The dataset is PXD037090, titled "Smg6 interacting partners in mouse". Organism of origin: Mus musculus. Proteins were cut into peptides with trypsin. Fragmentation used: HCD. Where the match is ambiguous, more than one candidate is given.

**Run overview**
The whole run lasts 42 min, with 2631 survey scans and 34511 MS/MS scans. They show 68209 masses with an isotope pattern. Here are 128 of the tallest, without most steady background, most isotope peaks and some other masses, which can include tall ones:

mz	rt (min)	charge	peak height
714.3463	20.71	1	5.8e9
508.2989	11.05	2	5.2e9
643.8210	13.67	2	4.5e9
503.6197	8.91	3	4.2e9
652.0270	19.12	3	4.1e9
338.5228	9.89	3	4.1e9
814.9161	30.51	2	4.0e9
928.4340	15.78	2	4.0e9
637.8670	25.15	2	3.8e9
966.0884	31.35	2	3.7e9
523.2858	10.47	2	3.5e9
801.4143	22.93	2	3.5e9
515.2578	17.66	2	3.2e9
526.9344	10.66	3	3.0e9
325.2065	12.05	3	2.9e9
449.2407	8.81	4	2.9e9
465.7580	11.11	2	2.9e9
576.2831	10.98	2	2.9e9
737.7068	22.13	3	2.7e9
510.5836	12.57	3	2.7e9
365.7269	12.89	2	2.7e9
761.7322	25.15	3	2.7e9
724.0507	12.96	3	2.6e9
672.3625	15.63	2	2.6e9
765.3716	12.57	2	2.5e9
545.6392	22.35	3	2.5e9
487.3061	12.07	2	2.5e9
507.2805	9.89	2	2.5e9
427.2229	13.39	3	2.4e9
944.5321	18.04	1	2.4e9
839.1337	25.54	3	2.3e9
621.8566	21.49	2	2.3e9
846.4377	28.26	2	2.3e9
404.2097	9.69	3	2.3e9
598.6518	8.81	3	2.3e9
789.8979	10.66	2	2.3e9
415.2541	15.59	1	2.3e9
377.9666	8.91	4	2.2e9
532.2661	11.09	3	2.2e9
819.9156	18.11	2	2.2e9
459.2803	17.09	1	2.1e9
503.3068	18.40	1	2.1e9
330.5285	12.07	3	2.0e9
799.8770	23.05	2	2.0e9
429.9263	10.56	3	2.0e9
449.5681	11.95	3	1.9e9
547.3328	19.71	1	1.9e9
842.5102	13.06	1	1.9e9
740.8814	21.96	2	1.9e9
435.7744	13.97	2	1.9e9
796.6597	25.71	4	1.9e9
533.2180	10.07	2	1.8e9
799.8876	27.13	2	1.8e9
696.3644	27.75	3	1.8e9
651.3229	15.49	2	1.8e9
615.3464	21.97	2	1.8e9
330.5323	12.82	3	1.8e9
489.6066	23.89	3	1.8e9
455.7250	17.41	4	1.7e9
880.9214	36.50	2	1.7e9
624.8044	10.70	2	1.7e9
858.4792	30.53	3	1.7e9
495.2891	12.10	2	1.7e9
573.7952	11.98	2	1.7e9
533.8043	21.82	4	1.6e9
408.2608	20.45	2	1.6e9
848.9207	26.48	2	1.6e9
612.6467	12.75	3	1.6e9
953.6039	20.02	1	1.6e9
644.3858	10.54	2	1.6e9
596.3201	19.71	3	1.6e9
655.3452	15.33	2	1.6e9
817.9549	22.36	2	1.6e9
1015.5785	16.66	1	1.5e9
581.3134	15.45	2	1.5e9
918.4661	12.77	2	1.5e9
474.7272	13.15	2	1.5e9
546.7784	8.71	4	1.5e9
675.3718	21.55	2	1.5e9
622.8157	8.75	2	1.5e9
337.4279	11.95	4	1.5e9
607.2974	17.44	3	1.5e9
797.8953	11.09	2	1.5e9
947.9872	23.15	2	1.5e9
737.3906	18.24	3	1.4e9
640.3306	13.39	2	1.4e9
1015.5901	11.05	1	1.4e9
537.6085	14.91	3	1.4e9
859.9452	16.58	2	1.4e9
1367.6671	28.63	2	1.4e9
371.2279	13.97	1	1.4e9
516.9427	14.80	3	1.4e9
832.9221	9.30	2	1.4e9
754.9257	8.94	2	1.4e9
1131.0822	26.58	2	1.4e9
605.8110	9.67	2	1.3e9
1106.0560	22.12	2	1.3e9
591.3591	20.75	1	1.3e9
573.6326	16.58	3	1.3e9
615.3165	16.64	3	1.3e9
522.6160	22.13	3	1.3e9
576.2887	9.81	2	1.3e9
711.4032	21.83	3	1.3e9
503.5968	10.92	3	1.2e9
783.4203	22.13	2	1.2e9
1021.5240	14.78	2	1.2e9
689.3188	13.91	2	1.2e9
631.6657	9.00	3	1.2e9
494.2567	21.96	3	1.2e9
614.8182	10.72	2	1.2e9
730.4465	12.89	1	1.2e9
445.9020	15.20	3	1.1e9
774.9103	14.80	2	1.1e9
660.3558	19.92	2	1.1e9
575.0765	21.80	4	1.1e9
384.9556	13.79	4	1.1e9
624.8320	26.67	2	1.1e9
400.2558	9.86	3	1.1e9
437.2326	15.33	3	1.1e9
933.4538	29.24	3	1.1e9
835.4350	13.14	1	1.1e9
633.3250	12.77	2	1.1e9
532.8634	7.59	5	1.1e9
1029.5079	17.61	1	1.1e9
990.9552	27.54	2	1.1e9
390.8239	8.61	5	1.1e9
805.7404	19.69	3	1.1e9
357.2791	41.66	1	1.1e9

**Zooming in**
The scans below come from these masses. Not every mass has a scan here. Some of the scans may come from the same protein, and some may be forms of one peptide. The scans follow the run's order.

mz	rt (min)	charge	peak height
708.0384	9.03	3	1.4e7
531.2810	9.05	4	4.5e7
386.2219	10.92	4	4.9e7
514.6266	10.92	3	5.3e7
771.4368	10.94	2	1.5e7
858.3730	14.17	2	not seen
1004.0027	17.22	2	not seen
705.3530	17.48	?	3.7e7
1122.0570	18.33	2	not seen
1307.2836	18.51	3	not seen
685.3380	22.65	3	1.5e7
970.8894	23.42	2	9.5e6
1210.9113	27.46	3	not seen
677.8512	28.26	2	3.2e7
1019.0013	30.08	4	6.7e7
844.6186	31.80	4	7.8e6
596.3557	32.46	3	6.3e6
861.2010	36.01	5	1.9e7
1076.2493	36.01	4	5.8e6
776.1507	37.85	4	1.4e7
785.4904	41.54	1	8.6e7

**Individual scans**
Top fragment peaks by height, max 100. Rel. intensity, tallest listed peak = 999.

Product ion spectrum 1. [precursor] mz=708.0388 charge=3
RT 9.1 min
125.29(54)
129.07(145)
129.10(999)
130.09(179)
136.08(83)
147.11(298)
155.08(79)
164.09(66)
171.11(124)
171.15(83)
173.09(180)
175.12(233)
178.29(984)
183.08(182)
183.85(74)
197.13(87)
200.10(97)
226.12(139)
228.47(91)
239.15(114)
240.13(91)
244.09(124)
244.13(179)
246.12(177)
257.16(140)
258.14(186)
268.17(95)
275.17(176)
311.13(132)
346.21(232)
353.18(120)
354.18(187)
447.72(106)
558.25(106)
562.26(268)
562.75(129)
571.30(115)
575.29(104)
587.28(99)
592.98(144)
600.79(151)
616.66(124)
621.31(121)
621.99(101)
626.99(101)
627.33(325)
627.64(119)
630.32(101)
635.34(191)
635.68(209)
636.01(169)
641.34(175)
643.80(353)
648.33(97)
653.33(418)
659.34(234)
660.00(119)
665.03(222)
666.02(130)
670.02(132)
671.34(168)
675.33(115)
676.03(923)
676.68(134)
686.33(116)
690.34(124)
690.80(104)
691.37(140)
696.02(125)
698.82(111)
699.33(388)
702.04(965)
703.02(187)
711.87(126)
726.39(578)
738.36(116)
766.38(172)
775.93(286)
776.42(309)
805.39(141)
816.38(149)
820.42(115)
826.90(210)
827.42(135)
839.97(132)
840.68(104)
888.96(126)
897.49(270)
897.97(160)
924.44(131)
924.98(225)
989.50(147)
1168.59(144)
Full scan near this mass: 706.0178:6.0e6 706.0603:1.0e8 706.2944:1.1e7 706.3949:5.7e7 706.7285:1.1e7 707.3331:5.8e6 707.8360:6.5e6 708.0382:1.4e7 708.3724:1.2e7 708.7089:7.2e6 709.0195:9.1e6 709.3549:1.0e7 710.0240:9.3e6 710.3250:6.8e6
Match: EAQDKVAVLSQNRAEHAQK - 99%
Protein: Acetyl-CoA acetyltransferase, cytosolic (Acat2, Q8CAY6)
Ion assignments: y1-H2O (129.10), y1-NH3 (130.09), y1 (147.11), a2 (173.09), b2-H2O (183.08), y2-H2O (257.16), y2-NH3 (258.14), y2 (275.17), b3-H2O (311.13), y3 (346.21), y11^2 (641.34), b6-H2O (653.33), y18^3 (665.03), b6 (671.34), parent-H2O^3 (702.04), b13-NH3^2 (711.87), y13^2 (726.39), y14^2 (775.93), y14^2 M+1 (776.42), b15^2 (820.42), y15^2 (839.97), b16^2 (888.96), y16^2 (897.49), y10 (1168.59)

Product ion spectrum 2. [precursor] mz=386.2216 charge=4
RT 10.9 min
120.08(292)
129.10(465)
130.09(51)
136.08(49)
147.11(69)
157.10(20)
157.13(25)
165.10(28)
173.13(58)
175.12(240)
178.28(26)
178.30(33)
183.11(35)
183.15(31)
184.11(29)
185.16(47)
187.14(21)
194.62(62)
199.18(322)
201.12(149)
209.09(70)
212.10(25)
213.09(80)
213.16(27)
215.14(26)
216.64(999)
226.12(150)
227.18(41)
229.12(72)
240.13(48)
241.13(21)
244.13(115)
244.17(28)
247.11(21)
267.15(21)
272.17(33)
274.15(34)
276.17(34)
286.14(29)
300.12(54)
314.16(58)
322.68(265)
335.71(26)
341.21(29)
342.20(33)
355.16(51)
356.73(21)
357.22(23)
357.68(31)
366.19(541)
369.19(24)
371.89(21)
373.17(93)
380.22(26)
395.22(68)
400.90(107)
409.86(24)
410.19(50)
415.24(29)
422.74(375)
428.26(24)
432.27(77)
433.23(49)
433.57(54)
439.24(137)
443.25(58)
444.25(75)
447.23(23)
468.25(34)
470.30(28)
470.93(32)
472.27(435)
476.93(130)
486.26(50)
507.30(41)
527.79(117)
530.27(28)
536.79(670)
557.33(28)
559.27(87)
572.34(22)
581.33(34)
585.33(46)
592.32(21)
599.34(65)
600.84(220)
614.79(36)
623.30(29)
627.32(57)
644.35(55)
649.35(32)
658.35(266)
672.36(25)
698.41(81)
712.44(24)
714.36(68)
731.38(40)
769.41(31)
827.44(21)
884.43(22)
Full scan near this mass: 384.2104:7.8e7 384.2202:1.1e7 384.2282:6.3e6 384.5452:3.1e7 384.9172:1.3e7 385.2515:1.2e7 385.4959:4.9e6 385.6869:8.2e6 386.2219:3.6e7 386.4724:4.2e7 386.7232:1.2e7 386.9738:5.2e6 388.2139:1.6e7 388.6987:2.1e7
Match: LIDKEVISPDTRR - 99%
Protein: NADH-cytochrome b5 reductase 3 (Cyb5r3, Q9DCN2)
Ion assignments: IS-CO internal (173.13), y1 (175.12), IS-H2O internal (183.11), VI-CO internal (185.16), a2 (199.18), IS internal (201.12), PD internal (213.09), VI internal (213.16), y3^2 (216.64), b2 (227.18), ID internal (229.12), DK internal (244.13), y4^2 (274.15), SPD internal (300.12), y5-NH3^2 (314.16), y5^2 (322.68), b3 (342.20), DKE-H2O internal (355.16), y6-NH3^2 (357.68), y6^2 (366.19), DKE internal (373.17), y10^3 (400.90), y3-NH3 (415.24), y7^2 (422.74), y3 (432.27), y11^3 (439.24), b4 (470.30), y8^2 (472.27), y12^3 (476.93), IDKE internal (486.26), y9-H2O^2 (527.79), y4-NH3 (530.27), y9^2 (536.79), b5-H2O (581.33), y10-NH3^2 (592.32), b5 (599.34), y10^2 (600.84), y5-NH3 (627.32), y5 (644.35), y11-H2O^2 (649.35), y11^2 (658.35), b6 (698.41), y6-NH3 (714.36), y6 (731.38), y7-NH3 (827.44)

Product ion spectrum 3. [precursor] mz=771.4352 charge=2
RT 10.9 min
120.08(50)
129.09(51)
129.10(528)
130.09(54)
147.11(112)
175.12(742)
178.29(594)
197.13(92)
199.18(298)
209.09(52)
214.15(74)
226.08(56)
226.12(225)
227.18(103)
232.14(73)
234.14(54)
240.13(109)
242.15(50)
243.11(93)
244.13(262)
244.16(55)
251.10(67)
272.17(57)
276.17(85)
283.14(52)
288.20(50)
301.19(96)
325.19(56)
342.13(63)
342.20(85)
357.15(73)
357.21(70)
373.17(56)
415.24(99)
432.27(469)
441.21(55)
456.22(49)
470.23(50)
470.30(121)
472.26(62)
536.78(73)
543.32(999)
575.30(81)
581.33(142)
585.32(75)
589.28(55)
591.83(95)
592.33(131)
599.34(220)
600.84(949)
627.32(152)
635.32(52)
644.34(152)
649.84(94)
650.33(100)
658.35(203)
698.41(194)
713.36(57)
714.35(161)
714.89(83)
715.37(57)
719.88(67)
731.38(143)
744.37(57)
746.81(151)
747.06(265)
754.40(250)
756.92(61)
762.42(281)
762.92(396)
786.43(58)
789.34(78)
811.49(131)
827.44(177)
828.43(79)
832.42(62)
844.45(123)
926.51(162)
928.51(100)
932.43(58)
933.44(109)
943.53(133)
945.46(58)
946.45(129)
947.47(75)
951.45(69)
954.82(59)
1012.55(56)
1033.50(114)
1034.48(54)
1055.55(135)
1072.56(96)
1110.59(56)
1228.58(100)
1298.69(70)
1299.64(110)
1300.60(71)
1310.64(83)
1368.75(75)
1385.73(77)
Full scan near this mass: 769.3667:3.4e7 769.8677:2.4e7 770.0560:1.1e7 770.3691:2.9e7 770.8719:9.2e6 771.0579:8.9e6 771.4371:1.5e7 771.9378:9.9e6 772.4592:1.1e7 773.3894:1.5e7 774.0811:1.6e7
Same neutral mass as scan 2, in a different charge state and at about the same time. The peaks in common include that scan's b6, y1, y3, y5, y6, y9^2, y10^2 and y11^2.
Match: LIDKEVISPDTRR - 99%
Protein: NADH-cytochrome b5 reductase 3 (Cyb5r3, Q9DCN2)
Ion assignments: y1 (175.12), a2 (199.18), b2 (227.18), DK internal (244.13), b3 (342.20), IDK internal (357.21), DKE internal (373.17), y3-NH3 (415.24), y3 (432.27), PDTR internal (470.23), b4 (470.30), y9^2 (536.78), b5-H2O (581.33), y10-H2O^2 (591.83), y10-NH3^2 (592.33), b5 (599.34), y10^2 (600.84), y5-NH3 (627.32), y5 (644.34), y11-NH3^2 (649.84), y11^2 (658.35), b6 (698.41), y6-H2O (713.36), y6-NH3 (714.35), y12^2 (714.89), y6 (731.38), parent-H2O^2 (762.42), parent-NH3^2 (762.92), b7 (811.49), y7-NH3 (827.44), y7 (844.45), y8-NH3 (926.51), y8 (943.53), y9-NH3 (1055.55), y9 (1072.56), b10 (1110.59), y11-NH3 (1298.69)

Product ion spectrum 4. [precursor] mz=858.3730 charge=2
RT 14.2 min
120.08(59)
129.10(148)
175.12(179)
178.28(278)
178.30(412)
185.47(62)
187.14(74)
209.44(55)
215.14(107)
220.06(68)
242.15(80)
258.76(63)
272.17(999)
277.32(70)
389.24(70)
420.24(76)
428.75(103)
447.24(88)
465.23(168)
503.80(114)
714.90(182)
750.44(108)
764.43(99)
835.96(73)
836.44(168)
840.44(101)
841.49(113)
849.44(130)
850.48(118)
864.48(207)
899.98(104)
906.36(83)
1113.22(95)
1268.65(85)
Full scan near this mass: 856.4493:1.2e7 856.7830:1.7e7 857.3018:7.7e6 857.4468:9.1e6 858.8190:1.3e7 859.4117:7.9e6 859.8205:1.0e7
Match: no confident match

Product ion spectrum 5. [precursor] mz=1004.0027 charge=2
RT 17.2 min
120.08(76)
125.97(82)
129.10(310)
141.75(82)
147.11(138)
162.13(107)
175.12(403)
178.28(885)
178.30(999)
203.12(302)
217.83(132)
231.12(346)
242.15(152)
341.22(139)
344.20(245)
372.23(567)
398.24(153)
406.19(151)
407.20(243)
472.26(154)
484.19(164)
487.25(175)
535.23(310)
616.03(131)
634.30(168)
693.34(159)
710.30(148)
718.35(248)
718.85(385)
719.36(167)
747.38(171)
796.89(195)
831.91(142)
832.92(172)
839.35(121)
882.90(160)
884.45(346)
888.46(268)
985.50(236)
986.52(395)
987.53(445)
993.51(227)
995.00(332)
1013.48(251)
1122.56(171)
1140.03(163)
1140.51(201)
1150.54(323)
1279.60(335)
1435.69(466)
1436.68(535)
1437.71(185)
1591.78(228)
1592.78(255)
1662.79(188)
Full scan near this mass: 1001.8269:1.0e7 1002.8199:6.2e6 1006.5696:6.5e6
Match: MVLAGVGVEHEHLVEC[Carbamidomethyl]AR selected as M+1 - 99%
Protein: Mitochondrial-processing peptidase subunit alpha (Pmpca, Q9DC61)
Ion assignments: y1 (175.12), a2 (203.12), b2 (231.12), LAG internal (242.15), VLAG internal (341.22), b3 (344.20), y3 (406.19), b5 (472.26), y4 (535.23), y5 (634.30), y12^2 (718.35), y12^2 M+1 (718.85), y6 (747.38), y15^2 (831.91), y7 (884.45), y16^2 (888.46), b10 (993.51), parent-NH3^2 (995.00), y8 (1013.48), b11 (1122.56), y9 (1150.54), y10 (1279.60), y12 (1435.69), y12 M+1 (1436.68), y14 (1591.78), y14 M+1 (1592.78), y15 (1662.79)

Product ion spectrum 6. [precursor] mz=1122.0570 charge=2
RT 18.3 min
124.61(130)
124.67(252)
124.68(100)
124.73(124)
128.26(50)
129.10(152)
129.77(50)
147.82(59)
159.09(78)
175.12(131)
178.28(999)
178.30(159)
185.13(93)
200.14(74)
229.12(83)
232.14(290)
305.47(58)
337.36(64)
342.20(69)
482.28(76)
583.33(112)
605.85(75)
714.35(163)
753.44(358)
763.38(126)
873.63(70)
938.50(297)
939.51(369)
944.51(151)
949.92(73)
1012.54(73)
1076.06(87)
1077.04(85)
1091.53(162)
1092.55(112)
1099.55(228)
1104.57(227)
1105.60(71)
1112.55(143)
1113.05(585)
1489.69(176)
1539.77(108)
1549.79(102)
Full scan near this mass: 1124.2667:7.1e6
Match: IAIWTTEC[Carbamidomethyl]ENRDAVTHIGR selected as M+1 - 90%
Protein: Eukaryotic translation initiation factor 4E (Eif4e, P63073)
Ion assignments: Imm-W (159.09), y1 (175.12), b2 (185.13), y2 (232.14), y4 (482.28), y5 (583.33), y12^2 (714.35), y7 (753.44), parent-H2O^2 (1112.55), parent-NH3^2 (1113.05), b12 (1489.69)

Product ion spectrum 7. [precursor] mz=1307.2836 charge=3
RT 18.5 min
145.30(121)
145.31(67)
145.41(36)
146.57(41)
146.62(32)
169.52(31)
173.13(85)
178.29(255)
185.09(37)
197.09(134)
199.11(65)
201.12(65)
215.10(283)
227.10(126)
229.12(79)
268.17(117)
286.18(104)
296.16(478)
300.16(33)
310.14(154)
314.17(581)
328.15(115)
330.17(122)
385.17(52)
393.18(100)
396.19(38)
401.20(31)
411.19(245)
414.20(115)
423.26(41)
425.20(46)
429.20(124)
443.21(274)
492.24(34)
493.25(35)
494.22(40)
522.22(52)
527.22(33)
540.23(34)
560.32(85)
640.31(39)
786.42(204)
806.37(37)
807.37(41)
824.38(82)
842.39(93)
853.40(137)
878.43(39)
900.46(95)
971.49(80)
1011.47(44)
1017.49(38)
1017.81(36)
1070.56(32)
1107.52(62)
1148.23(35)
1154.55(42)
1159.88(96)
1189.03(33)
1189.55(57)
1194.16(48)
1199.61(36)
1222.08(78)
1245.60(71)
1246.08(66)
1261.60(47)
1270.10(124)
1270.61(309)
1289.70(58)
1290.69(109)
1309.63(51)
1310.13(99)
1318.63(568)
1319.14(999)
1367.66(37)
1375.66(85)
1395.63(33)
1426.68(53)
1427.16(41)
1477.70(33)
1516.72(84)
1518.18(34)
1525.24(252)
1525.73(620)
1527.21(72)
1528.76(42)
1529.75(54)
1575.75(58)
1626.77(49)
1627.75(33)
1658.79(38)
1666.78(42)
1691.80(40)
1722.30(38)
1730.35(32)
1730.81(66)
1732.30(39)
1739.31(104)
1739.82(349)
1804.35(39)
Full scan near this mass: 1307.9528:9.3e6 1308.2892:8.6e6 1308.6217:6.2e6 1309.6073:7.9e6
Match: [Acetyl]-ATVEPETTPTTNPPPAEEEKTESNQEVANPEHYIK - 90%
Protein: Eukaryotic translation initiation factor 4E (Eif4e, P63073)
Ion assignments: b2-H2O (197.09), b2 (215.10), a3 (286.18), b3-H2O (296.16), TTP internal (300.16), PET-H2O internal (310.14), b3 (314.17), PET internal (328.15), TVE internal (330.17), TTPT internal (401.20), PTTN internal (414.20), y3 (423.26), b4-H2O (425.20), PETT internal (429.20), b4 (443.21), PPPAE internal (492.24), PEHY internal (527.22), y4 (560.32), PEHYI internal (640.31), y6 (786.42), b8-H2O (853.40), y7 (900.46), y8 (971.49), y9 (1070.56), y10 (1199.61), y22-NH3^2 (1261.60), y22^2 (1270.10), y22^2 M+1 (1270.61), y23-H2O^2 (1309.63), y23-NH3^2 (1310.13), y23^2 (1318.63), y23^2 M+1 (1319.14), y24^2 (1375.66), y27-NH3^2 (1516.72), y27^2 (1525.24), y27^2 M+1 (1525.73), y13 (1528.76), b15 (1575.75), y31-NH3^2 (1730.81), y31^2 (1739.31), y31^2 M+1 (1739.82)

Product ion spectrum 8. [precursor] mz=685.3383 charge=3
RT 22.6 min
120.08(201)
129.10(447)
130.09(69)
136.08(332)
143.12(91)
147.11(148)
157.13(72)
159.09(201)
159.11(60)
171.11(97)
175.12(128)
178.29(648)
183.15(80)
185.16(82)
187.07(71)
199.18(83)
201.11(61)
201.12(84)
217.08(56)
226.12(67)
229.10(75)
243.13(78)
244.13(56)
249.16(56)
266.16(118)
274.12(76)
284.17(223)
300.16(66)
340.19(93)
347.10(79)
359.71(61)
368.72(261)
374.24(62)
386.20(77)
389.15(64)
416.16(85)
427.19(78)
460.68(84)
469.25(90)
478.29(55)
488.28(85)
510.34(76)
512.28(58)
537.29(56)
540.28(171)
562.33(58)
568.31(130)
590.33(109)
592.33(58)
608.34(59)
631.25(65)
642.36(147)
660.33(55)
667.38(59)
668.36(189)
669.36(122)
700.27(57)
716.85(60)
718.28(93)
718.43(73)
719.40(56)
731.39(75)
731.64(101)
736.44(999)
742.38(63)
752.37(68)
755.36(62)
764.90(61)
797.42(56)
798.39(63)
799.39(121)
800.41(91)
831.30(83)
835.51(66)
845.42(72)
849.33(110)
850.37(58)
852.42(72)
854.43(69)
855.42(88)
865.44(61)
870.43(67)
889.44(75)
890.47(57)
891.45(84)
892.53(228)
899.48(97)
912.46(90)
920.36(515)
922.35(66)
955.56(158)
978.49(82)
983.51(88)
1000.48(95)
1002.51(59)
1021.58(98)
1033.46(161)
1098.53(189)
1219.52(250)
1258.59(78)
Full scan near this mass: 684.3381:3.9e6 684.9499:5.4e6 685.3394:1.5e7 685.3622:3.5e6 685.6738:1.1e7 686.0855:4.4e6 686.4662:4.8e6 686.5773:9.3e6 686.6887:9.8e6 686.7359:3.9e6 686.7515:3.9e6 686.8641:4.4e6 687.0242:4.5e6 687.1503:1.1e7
Match: DYHNTSMALEGVPELLHK - 99%
Protein: Ankyrin repeat domain-containing protein 13A (Ankrd13a, Q80UP5)
Ion assignments: y1-H2O (129.10), y1-NH3 (130.09), Imm-Y (136.08), y1 (147.11), y2-H2O (266.16), y2 (284.17), LEG internal (300.16), PEL internal (340.19), y6-H2O^2 (359.71), y6^2 (368.72), b3 (416.16), b8^2 (460.68), y4 (510.34), PELLH internal (590.33), b5 (631.25), b6-H2O (700.27), b6 (718.28), y6-H2O (718.43), y6-NH3 (719.40), y6 (736.44), b7-H2O (831.30), y7 (835.51), b7 (849.33), y8 (892.53), b8 (920.36), y9 (1021.58), b9 (1033.46), b11 (1219.52)

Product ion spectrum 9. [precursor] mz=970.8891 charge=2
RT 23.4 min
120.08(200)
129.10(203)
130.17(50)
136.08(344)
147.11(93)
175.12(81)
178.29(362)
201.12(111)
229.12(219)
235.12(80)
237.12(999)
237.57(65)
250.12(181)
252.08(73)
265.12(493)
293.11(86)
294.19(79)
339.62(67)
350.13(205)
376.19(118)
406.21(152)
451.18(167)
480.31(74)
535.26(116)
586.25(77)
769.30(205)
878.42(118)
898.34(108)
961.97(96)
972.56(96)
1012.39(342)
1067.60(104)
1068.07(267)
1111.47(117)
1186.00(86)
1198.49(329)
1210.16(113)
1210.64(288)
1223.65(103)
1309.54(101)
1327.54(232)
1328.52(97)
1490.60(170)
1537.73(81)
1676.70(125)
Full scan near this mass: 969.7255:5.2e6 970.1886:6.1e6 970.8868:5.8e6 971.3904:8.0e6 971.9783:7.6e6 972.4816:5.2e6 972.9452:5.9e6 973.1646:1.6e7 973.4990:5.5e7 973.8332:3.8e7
Match: unidentified

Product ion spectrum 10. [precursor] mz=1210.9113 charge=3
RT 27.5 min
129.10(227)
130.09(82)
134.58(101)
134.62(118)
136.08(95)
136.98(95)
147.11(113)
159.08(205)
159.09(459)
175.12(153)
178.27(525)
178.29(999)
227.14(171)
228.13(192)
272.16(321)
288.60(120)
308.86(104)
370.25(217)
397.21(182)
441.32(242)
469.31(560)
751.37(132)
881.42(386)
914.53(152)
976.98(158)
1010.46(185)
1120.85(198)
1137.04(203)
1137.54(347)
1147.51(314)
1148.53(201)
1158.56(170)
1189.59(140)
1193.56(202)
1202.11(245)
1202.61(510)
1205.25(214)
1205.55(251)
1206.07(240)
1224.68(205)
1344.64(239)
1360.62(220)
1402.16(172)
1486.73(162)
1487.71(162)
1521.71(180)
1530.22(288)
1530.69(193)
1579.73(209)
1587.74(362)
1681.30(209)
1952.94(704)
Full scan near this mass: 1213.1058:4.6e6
Match: SALWDSGLDYLHGTGHGVGSFLNVHEGPC[Carbamidomethyl]GISYK - 90%
Protein: Xaa-Pro aminopeptidase 1 (Xpnpep1, Q6P1B1)
Ion assignments: y1-H2O (129.10), y1-NH3 (130.09), Imm-Y (136.08), y1 (147.11), b2 (159.08), Imm-W (159.09), b3 (272.16), y3 (397.21), y8 (881.42), y9 (1010.46), y22^2 (1137.04), y22^2 M+1 (1137.54), y10 (1147.51), parent-NH3^3 (1205.25), y23^2 (1205.55), y12 (1360.62)

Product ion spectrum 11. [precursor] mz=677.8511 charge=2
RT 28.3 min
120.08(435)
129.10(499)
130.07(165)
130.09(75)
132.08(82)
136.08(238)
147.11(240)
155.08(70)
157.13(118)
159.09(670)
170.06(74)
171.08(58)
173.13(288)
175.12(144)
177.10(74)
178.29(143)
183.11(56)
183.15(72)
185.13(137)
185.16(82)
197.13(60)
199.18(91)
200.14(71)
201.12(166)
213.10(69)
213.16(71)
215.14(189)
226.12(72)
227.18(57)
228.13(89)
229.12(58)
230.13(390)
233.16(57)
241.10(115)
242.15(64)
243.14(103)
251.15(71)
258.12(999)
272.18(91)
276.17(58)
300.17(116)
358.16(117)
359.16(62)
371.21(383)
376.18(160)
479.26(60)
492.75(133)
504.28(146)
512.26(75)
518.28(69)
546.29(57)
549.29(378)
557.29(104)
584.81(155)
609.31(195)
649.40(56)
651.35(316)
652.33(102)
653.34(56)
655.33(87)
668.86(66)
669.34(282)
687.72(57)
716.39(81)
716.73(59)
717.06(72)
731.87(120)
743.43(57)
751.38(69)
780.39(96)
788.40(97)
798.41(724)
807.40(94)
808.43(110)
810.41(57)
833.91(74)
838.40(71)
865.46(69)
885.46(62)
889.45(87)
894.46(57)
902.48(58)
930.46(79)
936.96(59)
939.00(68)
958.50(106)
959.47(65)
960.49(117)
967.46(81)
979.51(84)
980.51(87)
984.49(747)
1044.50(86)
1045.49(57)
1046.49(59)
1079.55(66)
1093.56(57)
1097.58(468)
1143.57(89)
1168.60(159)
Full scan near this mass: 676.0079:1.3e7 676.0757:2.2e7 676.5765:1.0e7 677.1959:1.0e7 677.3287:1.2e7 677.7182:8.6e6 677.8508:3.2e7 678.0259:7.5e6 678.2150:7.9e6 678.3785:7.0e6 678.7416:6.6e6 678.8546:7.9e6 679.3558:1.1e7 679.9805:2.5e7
Match: WALWFFKNDK - 99%
Protein: Eukaryotic translation initiation factor 4E (Eif4e, P63073)
Ion assignments: Imm-F (120.08), y1-H2O (129.10), y1-NH3 (130.09), y1 (147.11), AL-CO internal (157.13), Imm-W (159.09), AL internal (185.13), a2 (230.13), b2 (258.12), LW-CO internal (272.18), FK internal (276.17), LW internal (300.17), y3-NH3 (359.16), b3 (371.21), y3 (376.18), y7^2 (492.75), y4 (504.28), ALWF internal (518.28), y8^2 (549.29), b4 (557.29), y9^2 (584.81), y5 (651.35), parent-NH3^2 (669.34), y6 (798.41), y7-NH3 (967.46), y7 (984.49), b8 (1093.56), y8 (1097.58), y9 (1168.60)

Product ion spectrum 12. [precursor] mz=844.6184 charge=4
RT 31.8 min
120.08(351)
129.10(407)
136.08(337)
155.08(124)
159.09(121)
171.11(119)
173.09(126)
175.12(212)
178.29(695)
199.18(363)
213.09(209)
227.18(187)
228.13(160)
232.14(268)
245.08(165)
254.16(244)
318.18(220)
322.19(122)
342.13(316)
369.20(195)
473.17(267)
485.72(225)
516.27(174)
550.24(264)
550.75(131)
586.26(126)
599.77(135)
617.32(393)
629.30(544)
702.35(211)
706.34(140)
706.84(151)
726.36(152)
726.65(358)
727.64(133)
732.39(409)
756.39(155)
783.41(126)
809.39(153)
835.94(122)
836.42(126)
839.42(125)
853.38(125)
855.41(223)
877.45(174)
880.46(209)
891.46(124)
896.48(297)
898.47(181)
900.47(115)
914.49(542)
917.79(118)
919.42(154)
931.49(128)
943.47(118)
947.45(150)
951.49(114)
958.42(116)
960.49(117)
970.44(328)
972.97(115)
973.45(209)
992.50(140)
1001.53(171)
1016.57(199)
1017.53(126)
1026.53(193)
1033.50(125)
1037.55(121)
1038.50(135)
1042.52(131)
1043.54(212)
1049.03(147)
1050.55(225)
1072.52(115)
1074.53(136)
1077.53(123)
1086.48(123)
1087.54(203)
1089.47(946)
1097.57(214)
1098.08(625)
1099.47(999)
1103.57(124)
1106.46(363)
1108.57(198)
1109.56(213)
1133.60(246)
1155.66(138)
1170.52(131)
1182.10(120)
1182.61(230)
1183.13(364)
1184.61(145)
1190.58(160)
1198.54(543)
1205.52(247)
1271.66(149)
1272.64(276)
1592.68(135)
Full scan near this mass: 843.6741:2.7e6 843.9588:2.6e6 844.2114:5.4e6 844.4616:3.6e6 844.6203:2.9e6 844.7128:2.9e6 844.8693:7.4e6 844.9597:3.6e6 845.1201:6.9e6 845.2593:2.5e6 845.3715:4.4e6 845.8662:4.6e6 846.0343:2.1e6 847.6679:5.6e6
Match: RPYPDPEDEVPDEMIQC[Carbamidomethyl]VVC[Carbamidomethyl]EDWFHGR - 99%
Protein: Putative E3 ubiquitin-protein ligase UBR7 (Ubr7, Q8BU04)
Ion assignments: Imm-F (120.08), Imm-Y (136.08), Imm-W (159.09), y1 (175.12), y2 (232.14), b2 (254.16), DPE internal (342.13), y3 (369.20), PDEM internal (473.17), b8^2 (485.72), y4 (516.27), b9^2 (550.24), PDEMI internal (586.26), b10^2 (599.77), b5 (629.30), y5 (702.35), b6 (726.36), y17^3 (726.65), y13^2 (853.38), b7 (855.41), b8 (970.44), y17^2 (1089.47), b9 (1099.47), y8 (1106.46), b10 (1198.54), y9 (1205.52), y12 (1592.68)

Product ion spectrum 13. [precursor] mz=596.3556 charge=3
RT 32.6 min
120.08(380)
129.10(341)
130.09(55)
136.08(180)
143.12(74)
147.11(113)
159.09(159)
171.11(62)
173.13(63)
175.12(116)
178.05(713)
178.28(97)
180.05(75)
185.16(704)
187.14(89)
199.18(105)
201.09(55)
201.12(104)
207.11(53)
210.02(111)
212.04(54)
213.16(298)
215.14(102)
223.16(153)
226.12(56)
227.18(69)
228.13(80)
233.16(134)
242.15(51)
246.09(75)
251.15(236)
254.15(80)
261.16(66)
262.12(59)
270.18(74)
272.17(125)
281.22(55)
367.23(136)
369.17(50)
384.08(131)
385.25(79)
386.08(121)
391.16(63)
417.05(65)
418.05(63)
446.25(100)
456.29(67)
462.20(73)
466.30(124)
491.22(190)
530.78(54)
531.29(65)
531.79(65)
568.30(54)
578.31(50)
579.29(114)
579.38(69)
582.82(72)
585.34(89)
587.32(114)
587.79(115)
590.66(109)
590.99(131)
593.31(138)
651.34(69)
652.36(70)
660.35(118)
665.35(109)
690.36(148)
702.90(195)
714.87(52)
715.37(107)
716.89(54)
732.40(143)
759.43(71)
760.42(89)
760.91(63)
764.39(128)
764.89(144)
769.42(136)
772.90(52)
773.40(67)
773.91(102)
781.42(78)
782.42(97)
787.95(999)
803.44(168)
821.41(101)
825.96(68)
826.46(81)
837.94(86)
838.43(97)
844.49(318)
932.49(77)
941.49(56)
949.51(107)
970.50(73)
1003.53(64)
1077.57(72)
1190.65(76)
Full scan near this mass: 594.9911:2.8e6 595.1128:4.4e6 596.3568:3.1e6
Match: VLGLTLLQKLDFPAMK - 99%
Protein: Lactoylglutathione lyase (Glo1, Q9CPU0)
Ion assignments: Imm-F (120.08), y1-H2O (129.10), y1-NH3 (130.09), y1 (147.11), a2 (185.16), b2 (213.16), b3 (270.18), y4 (446.25), b5-H2O (466.30), y9-NH3^2 (530.78), b6-H2O (579.38), y10-NH3^2 (587.32), y5 (593.31), y11^2 (652.36), y12^2 (702.90), y13^2 (759.43), y14^2 (787.95), y7 (821.41), y15^2 (844.49), y8-NH3 (932.49), y8 (949.51), y9 (1077.57), y10 (1190.65)

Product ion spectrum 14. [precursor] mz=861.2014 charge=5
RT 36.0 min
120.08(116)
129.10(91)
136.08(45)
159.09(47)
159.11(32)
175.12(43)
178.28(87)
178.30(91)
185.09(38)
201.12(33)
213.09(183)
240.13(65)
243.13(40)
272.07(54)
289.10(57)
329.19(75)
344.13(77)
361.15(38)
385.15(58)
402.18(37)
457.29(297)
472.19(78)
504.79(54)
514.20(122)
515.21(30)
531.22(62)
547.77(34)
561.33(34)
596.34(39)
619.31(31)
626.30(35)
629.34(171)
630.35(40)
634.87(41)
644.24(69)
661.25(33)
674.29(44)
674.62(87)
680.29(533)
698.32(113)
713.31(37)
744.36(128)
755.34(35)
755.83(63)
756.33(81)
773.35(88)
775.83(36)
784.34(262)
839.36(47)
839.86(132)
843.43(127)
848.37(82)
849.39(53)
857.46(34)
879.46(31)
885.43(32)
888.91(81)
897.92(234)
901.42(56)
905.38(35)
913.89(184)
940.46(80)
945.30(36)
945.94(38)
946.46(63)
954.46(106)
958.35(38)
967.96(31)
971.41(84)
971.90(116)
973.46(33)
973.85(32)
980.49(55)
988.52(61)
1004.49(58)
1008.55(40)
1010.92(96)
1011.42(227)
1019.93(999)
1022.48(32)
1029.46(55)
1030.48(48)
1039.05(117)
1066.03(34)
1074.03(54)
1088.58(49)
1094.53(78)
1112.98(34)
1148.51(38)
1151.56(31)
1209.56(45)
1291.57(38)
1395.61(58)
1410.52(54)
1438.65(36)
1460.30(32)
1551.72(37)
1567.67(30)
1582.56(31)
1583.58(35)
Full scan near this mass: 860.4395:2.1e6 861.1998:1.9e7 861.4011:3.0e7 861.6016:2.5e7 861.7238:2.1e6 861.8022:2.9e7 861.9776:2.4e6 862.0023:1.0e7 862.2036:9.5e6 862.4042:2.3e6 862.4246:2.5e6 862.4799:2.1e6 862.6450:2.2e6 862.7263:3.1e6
Match: QC[Carbamidomethyl]IELEQQFDFLKDLVASVPDMQGDGEDNHVDGDKGPR - 99%
Protein: Dr1-associated corepressor (Drap1, Q9D6N5)
Ion assignments: Imm-F (120.08), y1 (175.12), PD-CO internal (185.09), PD internal (213.09), IE internal (243.13), b2-NH3 (272.07), b2 (289.10), y3 (329.19), PDM internal (344.13), b3-NH3 (385.15), b3 (402.18), y4 (457.29), PDMQ internal (472.19), b4-NH3 (514.20), b4 (531.22), y10^2 (547.77), b5-H2O (626.30), y6 (629.34), PDMQGD internal (644.24), y19^3 (680.29), y13^2 (698.32), y20^3 (713.31), y7 (744.36), b6-H2O (755.34), y14^2 (755.83), y14^2 M+1 (756.33), b6 (773.35), y15-NH3^2 (775.83), y15^2 (784.34), y16-H2O^2 (839.36), y16-NH3^2 (839.86), y8 (843.43), y16^2 (848.37), b14-H2O^2 (888.91), b14^2 (897.92), b7 (901.42), y17-NH3^2 (905.38), y17^2 (913.89), b15-NH3^2 (945.94), b15^2 (954.46), y18^2 (971.41), y18^2 M+1 (971.90), y9 (980.49), y19-H2O^2 (1010.92), y19-NH3^2 (1011.42), y19^2 (1019.93), b8 (1029.46), b18-H2O^2 (1074.03), y10 (1094.53), y21^2 (1112.98), y11 (1209.56), b10 (1291.57), y13 (1395.61), b12 (1551.72), y15 (1567.67)

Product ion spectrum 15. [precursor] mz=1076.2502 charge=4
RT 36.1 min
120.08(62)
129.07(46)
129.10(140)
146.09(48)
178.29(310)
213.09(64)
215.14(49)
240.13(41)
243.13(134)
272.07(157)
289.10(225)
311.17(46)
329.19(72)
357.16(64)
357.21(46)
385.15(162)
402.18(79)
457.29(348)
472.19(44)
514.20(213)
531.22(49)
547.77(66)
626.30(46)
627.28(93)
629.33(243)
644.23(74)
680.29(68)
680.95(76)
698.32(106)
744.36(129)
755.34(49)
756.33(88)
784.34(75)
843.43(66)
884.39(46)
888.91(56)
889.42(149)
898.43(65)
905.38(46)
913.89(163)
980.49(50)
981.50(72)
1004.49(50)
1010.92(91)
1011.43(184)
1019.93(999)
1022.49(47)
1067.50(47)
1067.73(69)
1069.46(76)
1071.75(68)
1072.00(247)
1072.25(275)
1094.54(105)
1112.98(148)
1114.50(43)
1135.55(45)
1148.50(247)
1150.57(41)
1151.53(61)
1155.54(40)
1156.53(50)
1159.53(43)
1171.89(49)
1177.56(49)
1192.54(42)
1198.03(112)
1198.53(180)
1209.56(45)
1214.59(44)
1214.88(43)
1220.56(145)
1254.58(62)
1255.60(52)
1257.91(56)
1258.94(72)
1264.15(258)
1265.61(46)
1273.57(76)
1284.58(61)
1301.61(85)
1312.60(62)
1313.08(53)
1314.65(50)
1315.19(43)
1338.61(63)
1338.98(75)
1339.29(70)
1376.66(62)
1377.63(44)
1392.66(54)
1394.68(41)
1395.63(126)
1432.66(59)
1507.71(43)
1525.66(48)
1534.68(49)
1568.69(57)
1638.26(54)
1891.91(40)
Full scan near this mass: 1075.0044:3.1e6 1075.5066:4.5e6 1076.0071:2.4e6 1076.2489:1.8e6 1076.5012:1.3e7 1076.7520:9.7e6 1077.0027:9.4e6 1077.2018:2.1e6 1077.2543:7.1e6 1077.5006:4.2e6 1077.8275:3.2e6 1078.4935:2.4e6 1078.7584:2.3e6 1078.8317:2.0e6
The same neutral mass as scan 14, in a different charge state and at about the same time. The peaks in common include that scan's y11, y13, y13^2, y15^2, y17^2, y19^2, y19^3 and y21^2.
Match: QC[Carbamidomethyl]IELEQQFDFLKDLVASVPDMQGDGEDNHVDGDKGPR - 99%
Protein: Dr1-associated corepressor (Drap1, Q9D6N5)
Ion assignments: Imm-F (120.08), PD internal (213.09), IE-CO internal (215.14), IE internal (243.13), b2-NH3 (272.07), b2 (289.10), y3 (329.19), LKD internal (357.21), b3-NH3 (385.15), b3 (402.18), y4 (457.29), PDMQ internal (472.19), b4-NH3 (514.20), b4 (531.22), y10^2 (547.77), b5-H2O (626.30), b5-NH3 (627.28), y6 (629.33), PDMQGD internal (644.23), y19^3 (680.29), y13^2 (698.32), y7 (744.36), b6-H2O (755.34), b6-NH3 (756.33), y15^2 (784.34), y8 (843.43), b7-NH3 (884.39), b14-H2O^2 (888.91), b14-NH3^2 (889.42), y17-NH3^2 (905.38), y17^2 (913.89), y9 (980.49), y28^3 (1004.49), y19-H2O^2 (1010.92), y19-NH3^2 (1011.43), y19^2 (1019.93), y20^2 (1069.46), parent-H2O^4 (1071.75), parent-NH3^4 (1072.00), parent-NH3^4 M+1 (1072.25), y10 (1094.54), y21^2 (1112.98), y22^2 (1148.50), y11-NH3 (1192.54), y23^2 (1198.03), y23^2 M+1 (1198.53), y11 (1209.56), y24^2 (1254.58), y34^3 (1257.91), b10-H2O (1273.57), y12 (1338.61), y13-H2O (1377.63), y13 (1395.63), y27^2 (1432.66), b12-NH3 (1534.68)

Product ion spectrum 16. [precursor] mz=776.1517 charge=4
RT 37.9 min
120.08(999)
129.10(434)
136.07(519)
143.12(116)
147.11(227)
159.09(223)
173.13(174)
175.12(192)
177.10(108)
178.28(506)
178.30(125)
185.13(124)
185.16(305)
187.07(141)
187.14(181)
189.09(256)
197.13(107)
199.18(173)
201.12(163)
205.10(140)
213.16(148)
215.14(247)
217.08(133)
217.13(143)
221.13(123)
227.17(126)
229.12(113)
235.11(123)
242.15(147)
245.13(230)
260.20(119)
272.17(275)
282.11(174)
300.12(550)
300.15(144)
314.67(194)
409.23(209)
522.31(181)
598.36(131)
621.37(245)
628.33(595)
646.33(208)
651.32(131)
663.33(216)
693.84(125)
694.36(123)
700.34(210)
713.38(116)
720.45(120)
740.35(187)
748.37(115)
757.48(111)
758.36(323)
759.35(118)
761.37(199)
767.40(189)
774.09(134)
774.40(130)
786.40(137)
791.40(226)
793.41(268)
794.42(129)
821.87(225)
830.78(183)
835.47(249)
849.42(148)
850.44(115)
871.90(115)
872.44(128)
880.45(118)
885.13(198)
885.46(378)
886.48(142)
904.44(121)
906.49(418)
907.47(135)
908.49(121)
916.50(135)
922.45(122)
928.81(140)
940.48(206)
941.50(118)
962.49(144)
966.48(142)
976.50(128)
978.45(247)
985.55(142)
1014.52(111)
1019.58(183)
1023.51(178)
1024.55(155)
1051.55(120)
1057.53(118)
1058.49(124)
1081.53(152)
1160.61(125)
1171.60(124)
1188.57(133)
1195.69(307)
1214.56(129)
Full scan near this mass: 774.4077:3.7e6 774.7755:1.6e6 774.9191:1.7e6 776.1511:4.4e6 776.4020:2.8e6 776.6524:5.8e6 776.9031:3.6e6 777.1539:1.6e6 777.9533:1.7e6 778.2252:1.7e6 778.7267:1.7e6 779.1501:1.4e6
Match: DTTMYAVSADSKGLDTVVDLLADVVLHPR - 90%
Protein: Mitochondrial-processing peptidase subunit alpha (Pmpca, Q9DC61)
Ion assignments: Imm-Y (136.07), y1 (175.12), a2 (189.09), b2 (217.08), y2 (272.17), b3-H2O (300.12), LAD internal (300.15), y3 (409.23), y4 (522.31), y5 (621.37), y6 (720.45), y22^3 (774.09), y24^3 (830.78), y7 (835.47), y25^3 (885.13), y25^3 M+1 (885.46), y8 (906.49), y17^2 (916.50), y26^3 (928.81), y27^3 (962.49), b28^3 (976.50), y9 (1019.58), y22^2 (1160.61)

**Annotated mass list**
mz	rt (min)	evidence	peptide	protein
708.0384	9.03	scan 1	EAQDKVAVLSQNRAEHAQK	Acat2
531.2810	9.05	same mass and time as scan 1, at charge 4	EAQDKVAVLSQNRAEHAQK	Acat2
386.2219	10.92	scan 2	LIDKEVISPDTRR	Cyb5r3
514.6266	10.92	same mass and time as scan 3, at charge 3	LIDKEVISPDTRR	Cyb5r3
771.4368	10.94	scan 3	LIDKEVISPDTRR	Cyb5r3
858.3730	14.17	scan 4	no label	-
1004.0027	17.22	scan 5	MVLAGVGVEHEHLVEC[Carbamidomethyl]AR selected as M+1	Pmpca
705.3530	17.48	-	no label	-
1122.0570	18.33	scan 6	IAIWTTEC[Carbamidomethyl]ENRDAVTHIGR selected as M+1	Eif4e
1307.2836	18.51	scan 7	[Acetyl]-ATVEPETTPTTNPPPAEEEKTESNQEVANPEHYIK	Eif4e
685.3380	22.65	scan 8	DYHNTSMALEGVPELLHK	Ankrd13a
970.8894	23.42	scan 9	no label	-
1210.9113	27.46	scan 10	SALWDSGLDYLHGTGHGVGSFLNVHEGPC[Carbamidomethyl]GISYK	Xpnpep1
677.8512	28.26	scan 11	WALWFFKNDK	Eif4e
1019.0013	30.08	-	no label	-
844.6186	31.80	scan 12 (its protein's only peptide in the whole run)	RPYPDPEDEVPDEMIQC[Carbamidomethyl]VVC[Carbamidomethyl]EDWFHGR	Ubr7 (rests on one peptide)
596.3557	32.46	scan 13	VLGLTLLQKLDFPAMK	Glo1
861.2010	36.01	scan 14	QC[Carbamidomethyl]IELEQQFDFLKDLVASVPDMQGDGEDNHVDGDKGPR	Drap1
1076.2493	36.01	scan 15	QC[Carbamidomethyl]IELEQQFDFLKDLVASVPDMQGDGEDNHVDGDKGPR	Drap1
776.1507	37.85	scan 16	DTTMYAVSADSKGLDTVVDLLADVVLHPR	Pmpca
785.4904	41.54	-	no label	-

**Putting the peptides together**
- Scans 5 and 16: 2 peptides of Mitochondrial-processing peptidase subunit alpha (Pmpca, Q9DC61). These scans cover residues 146-174 and 250-267 of its 524 residues.
- Scans 6, 7 and 11: 3 peptides of Eukaryotic translation initiation factor 4E (Eif4e, P63073). These scans cover residues 2-36, 43-52 and 163-181 of its 217 residues.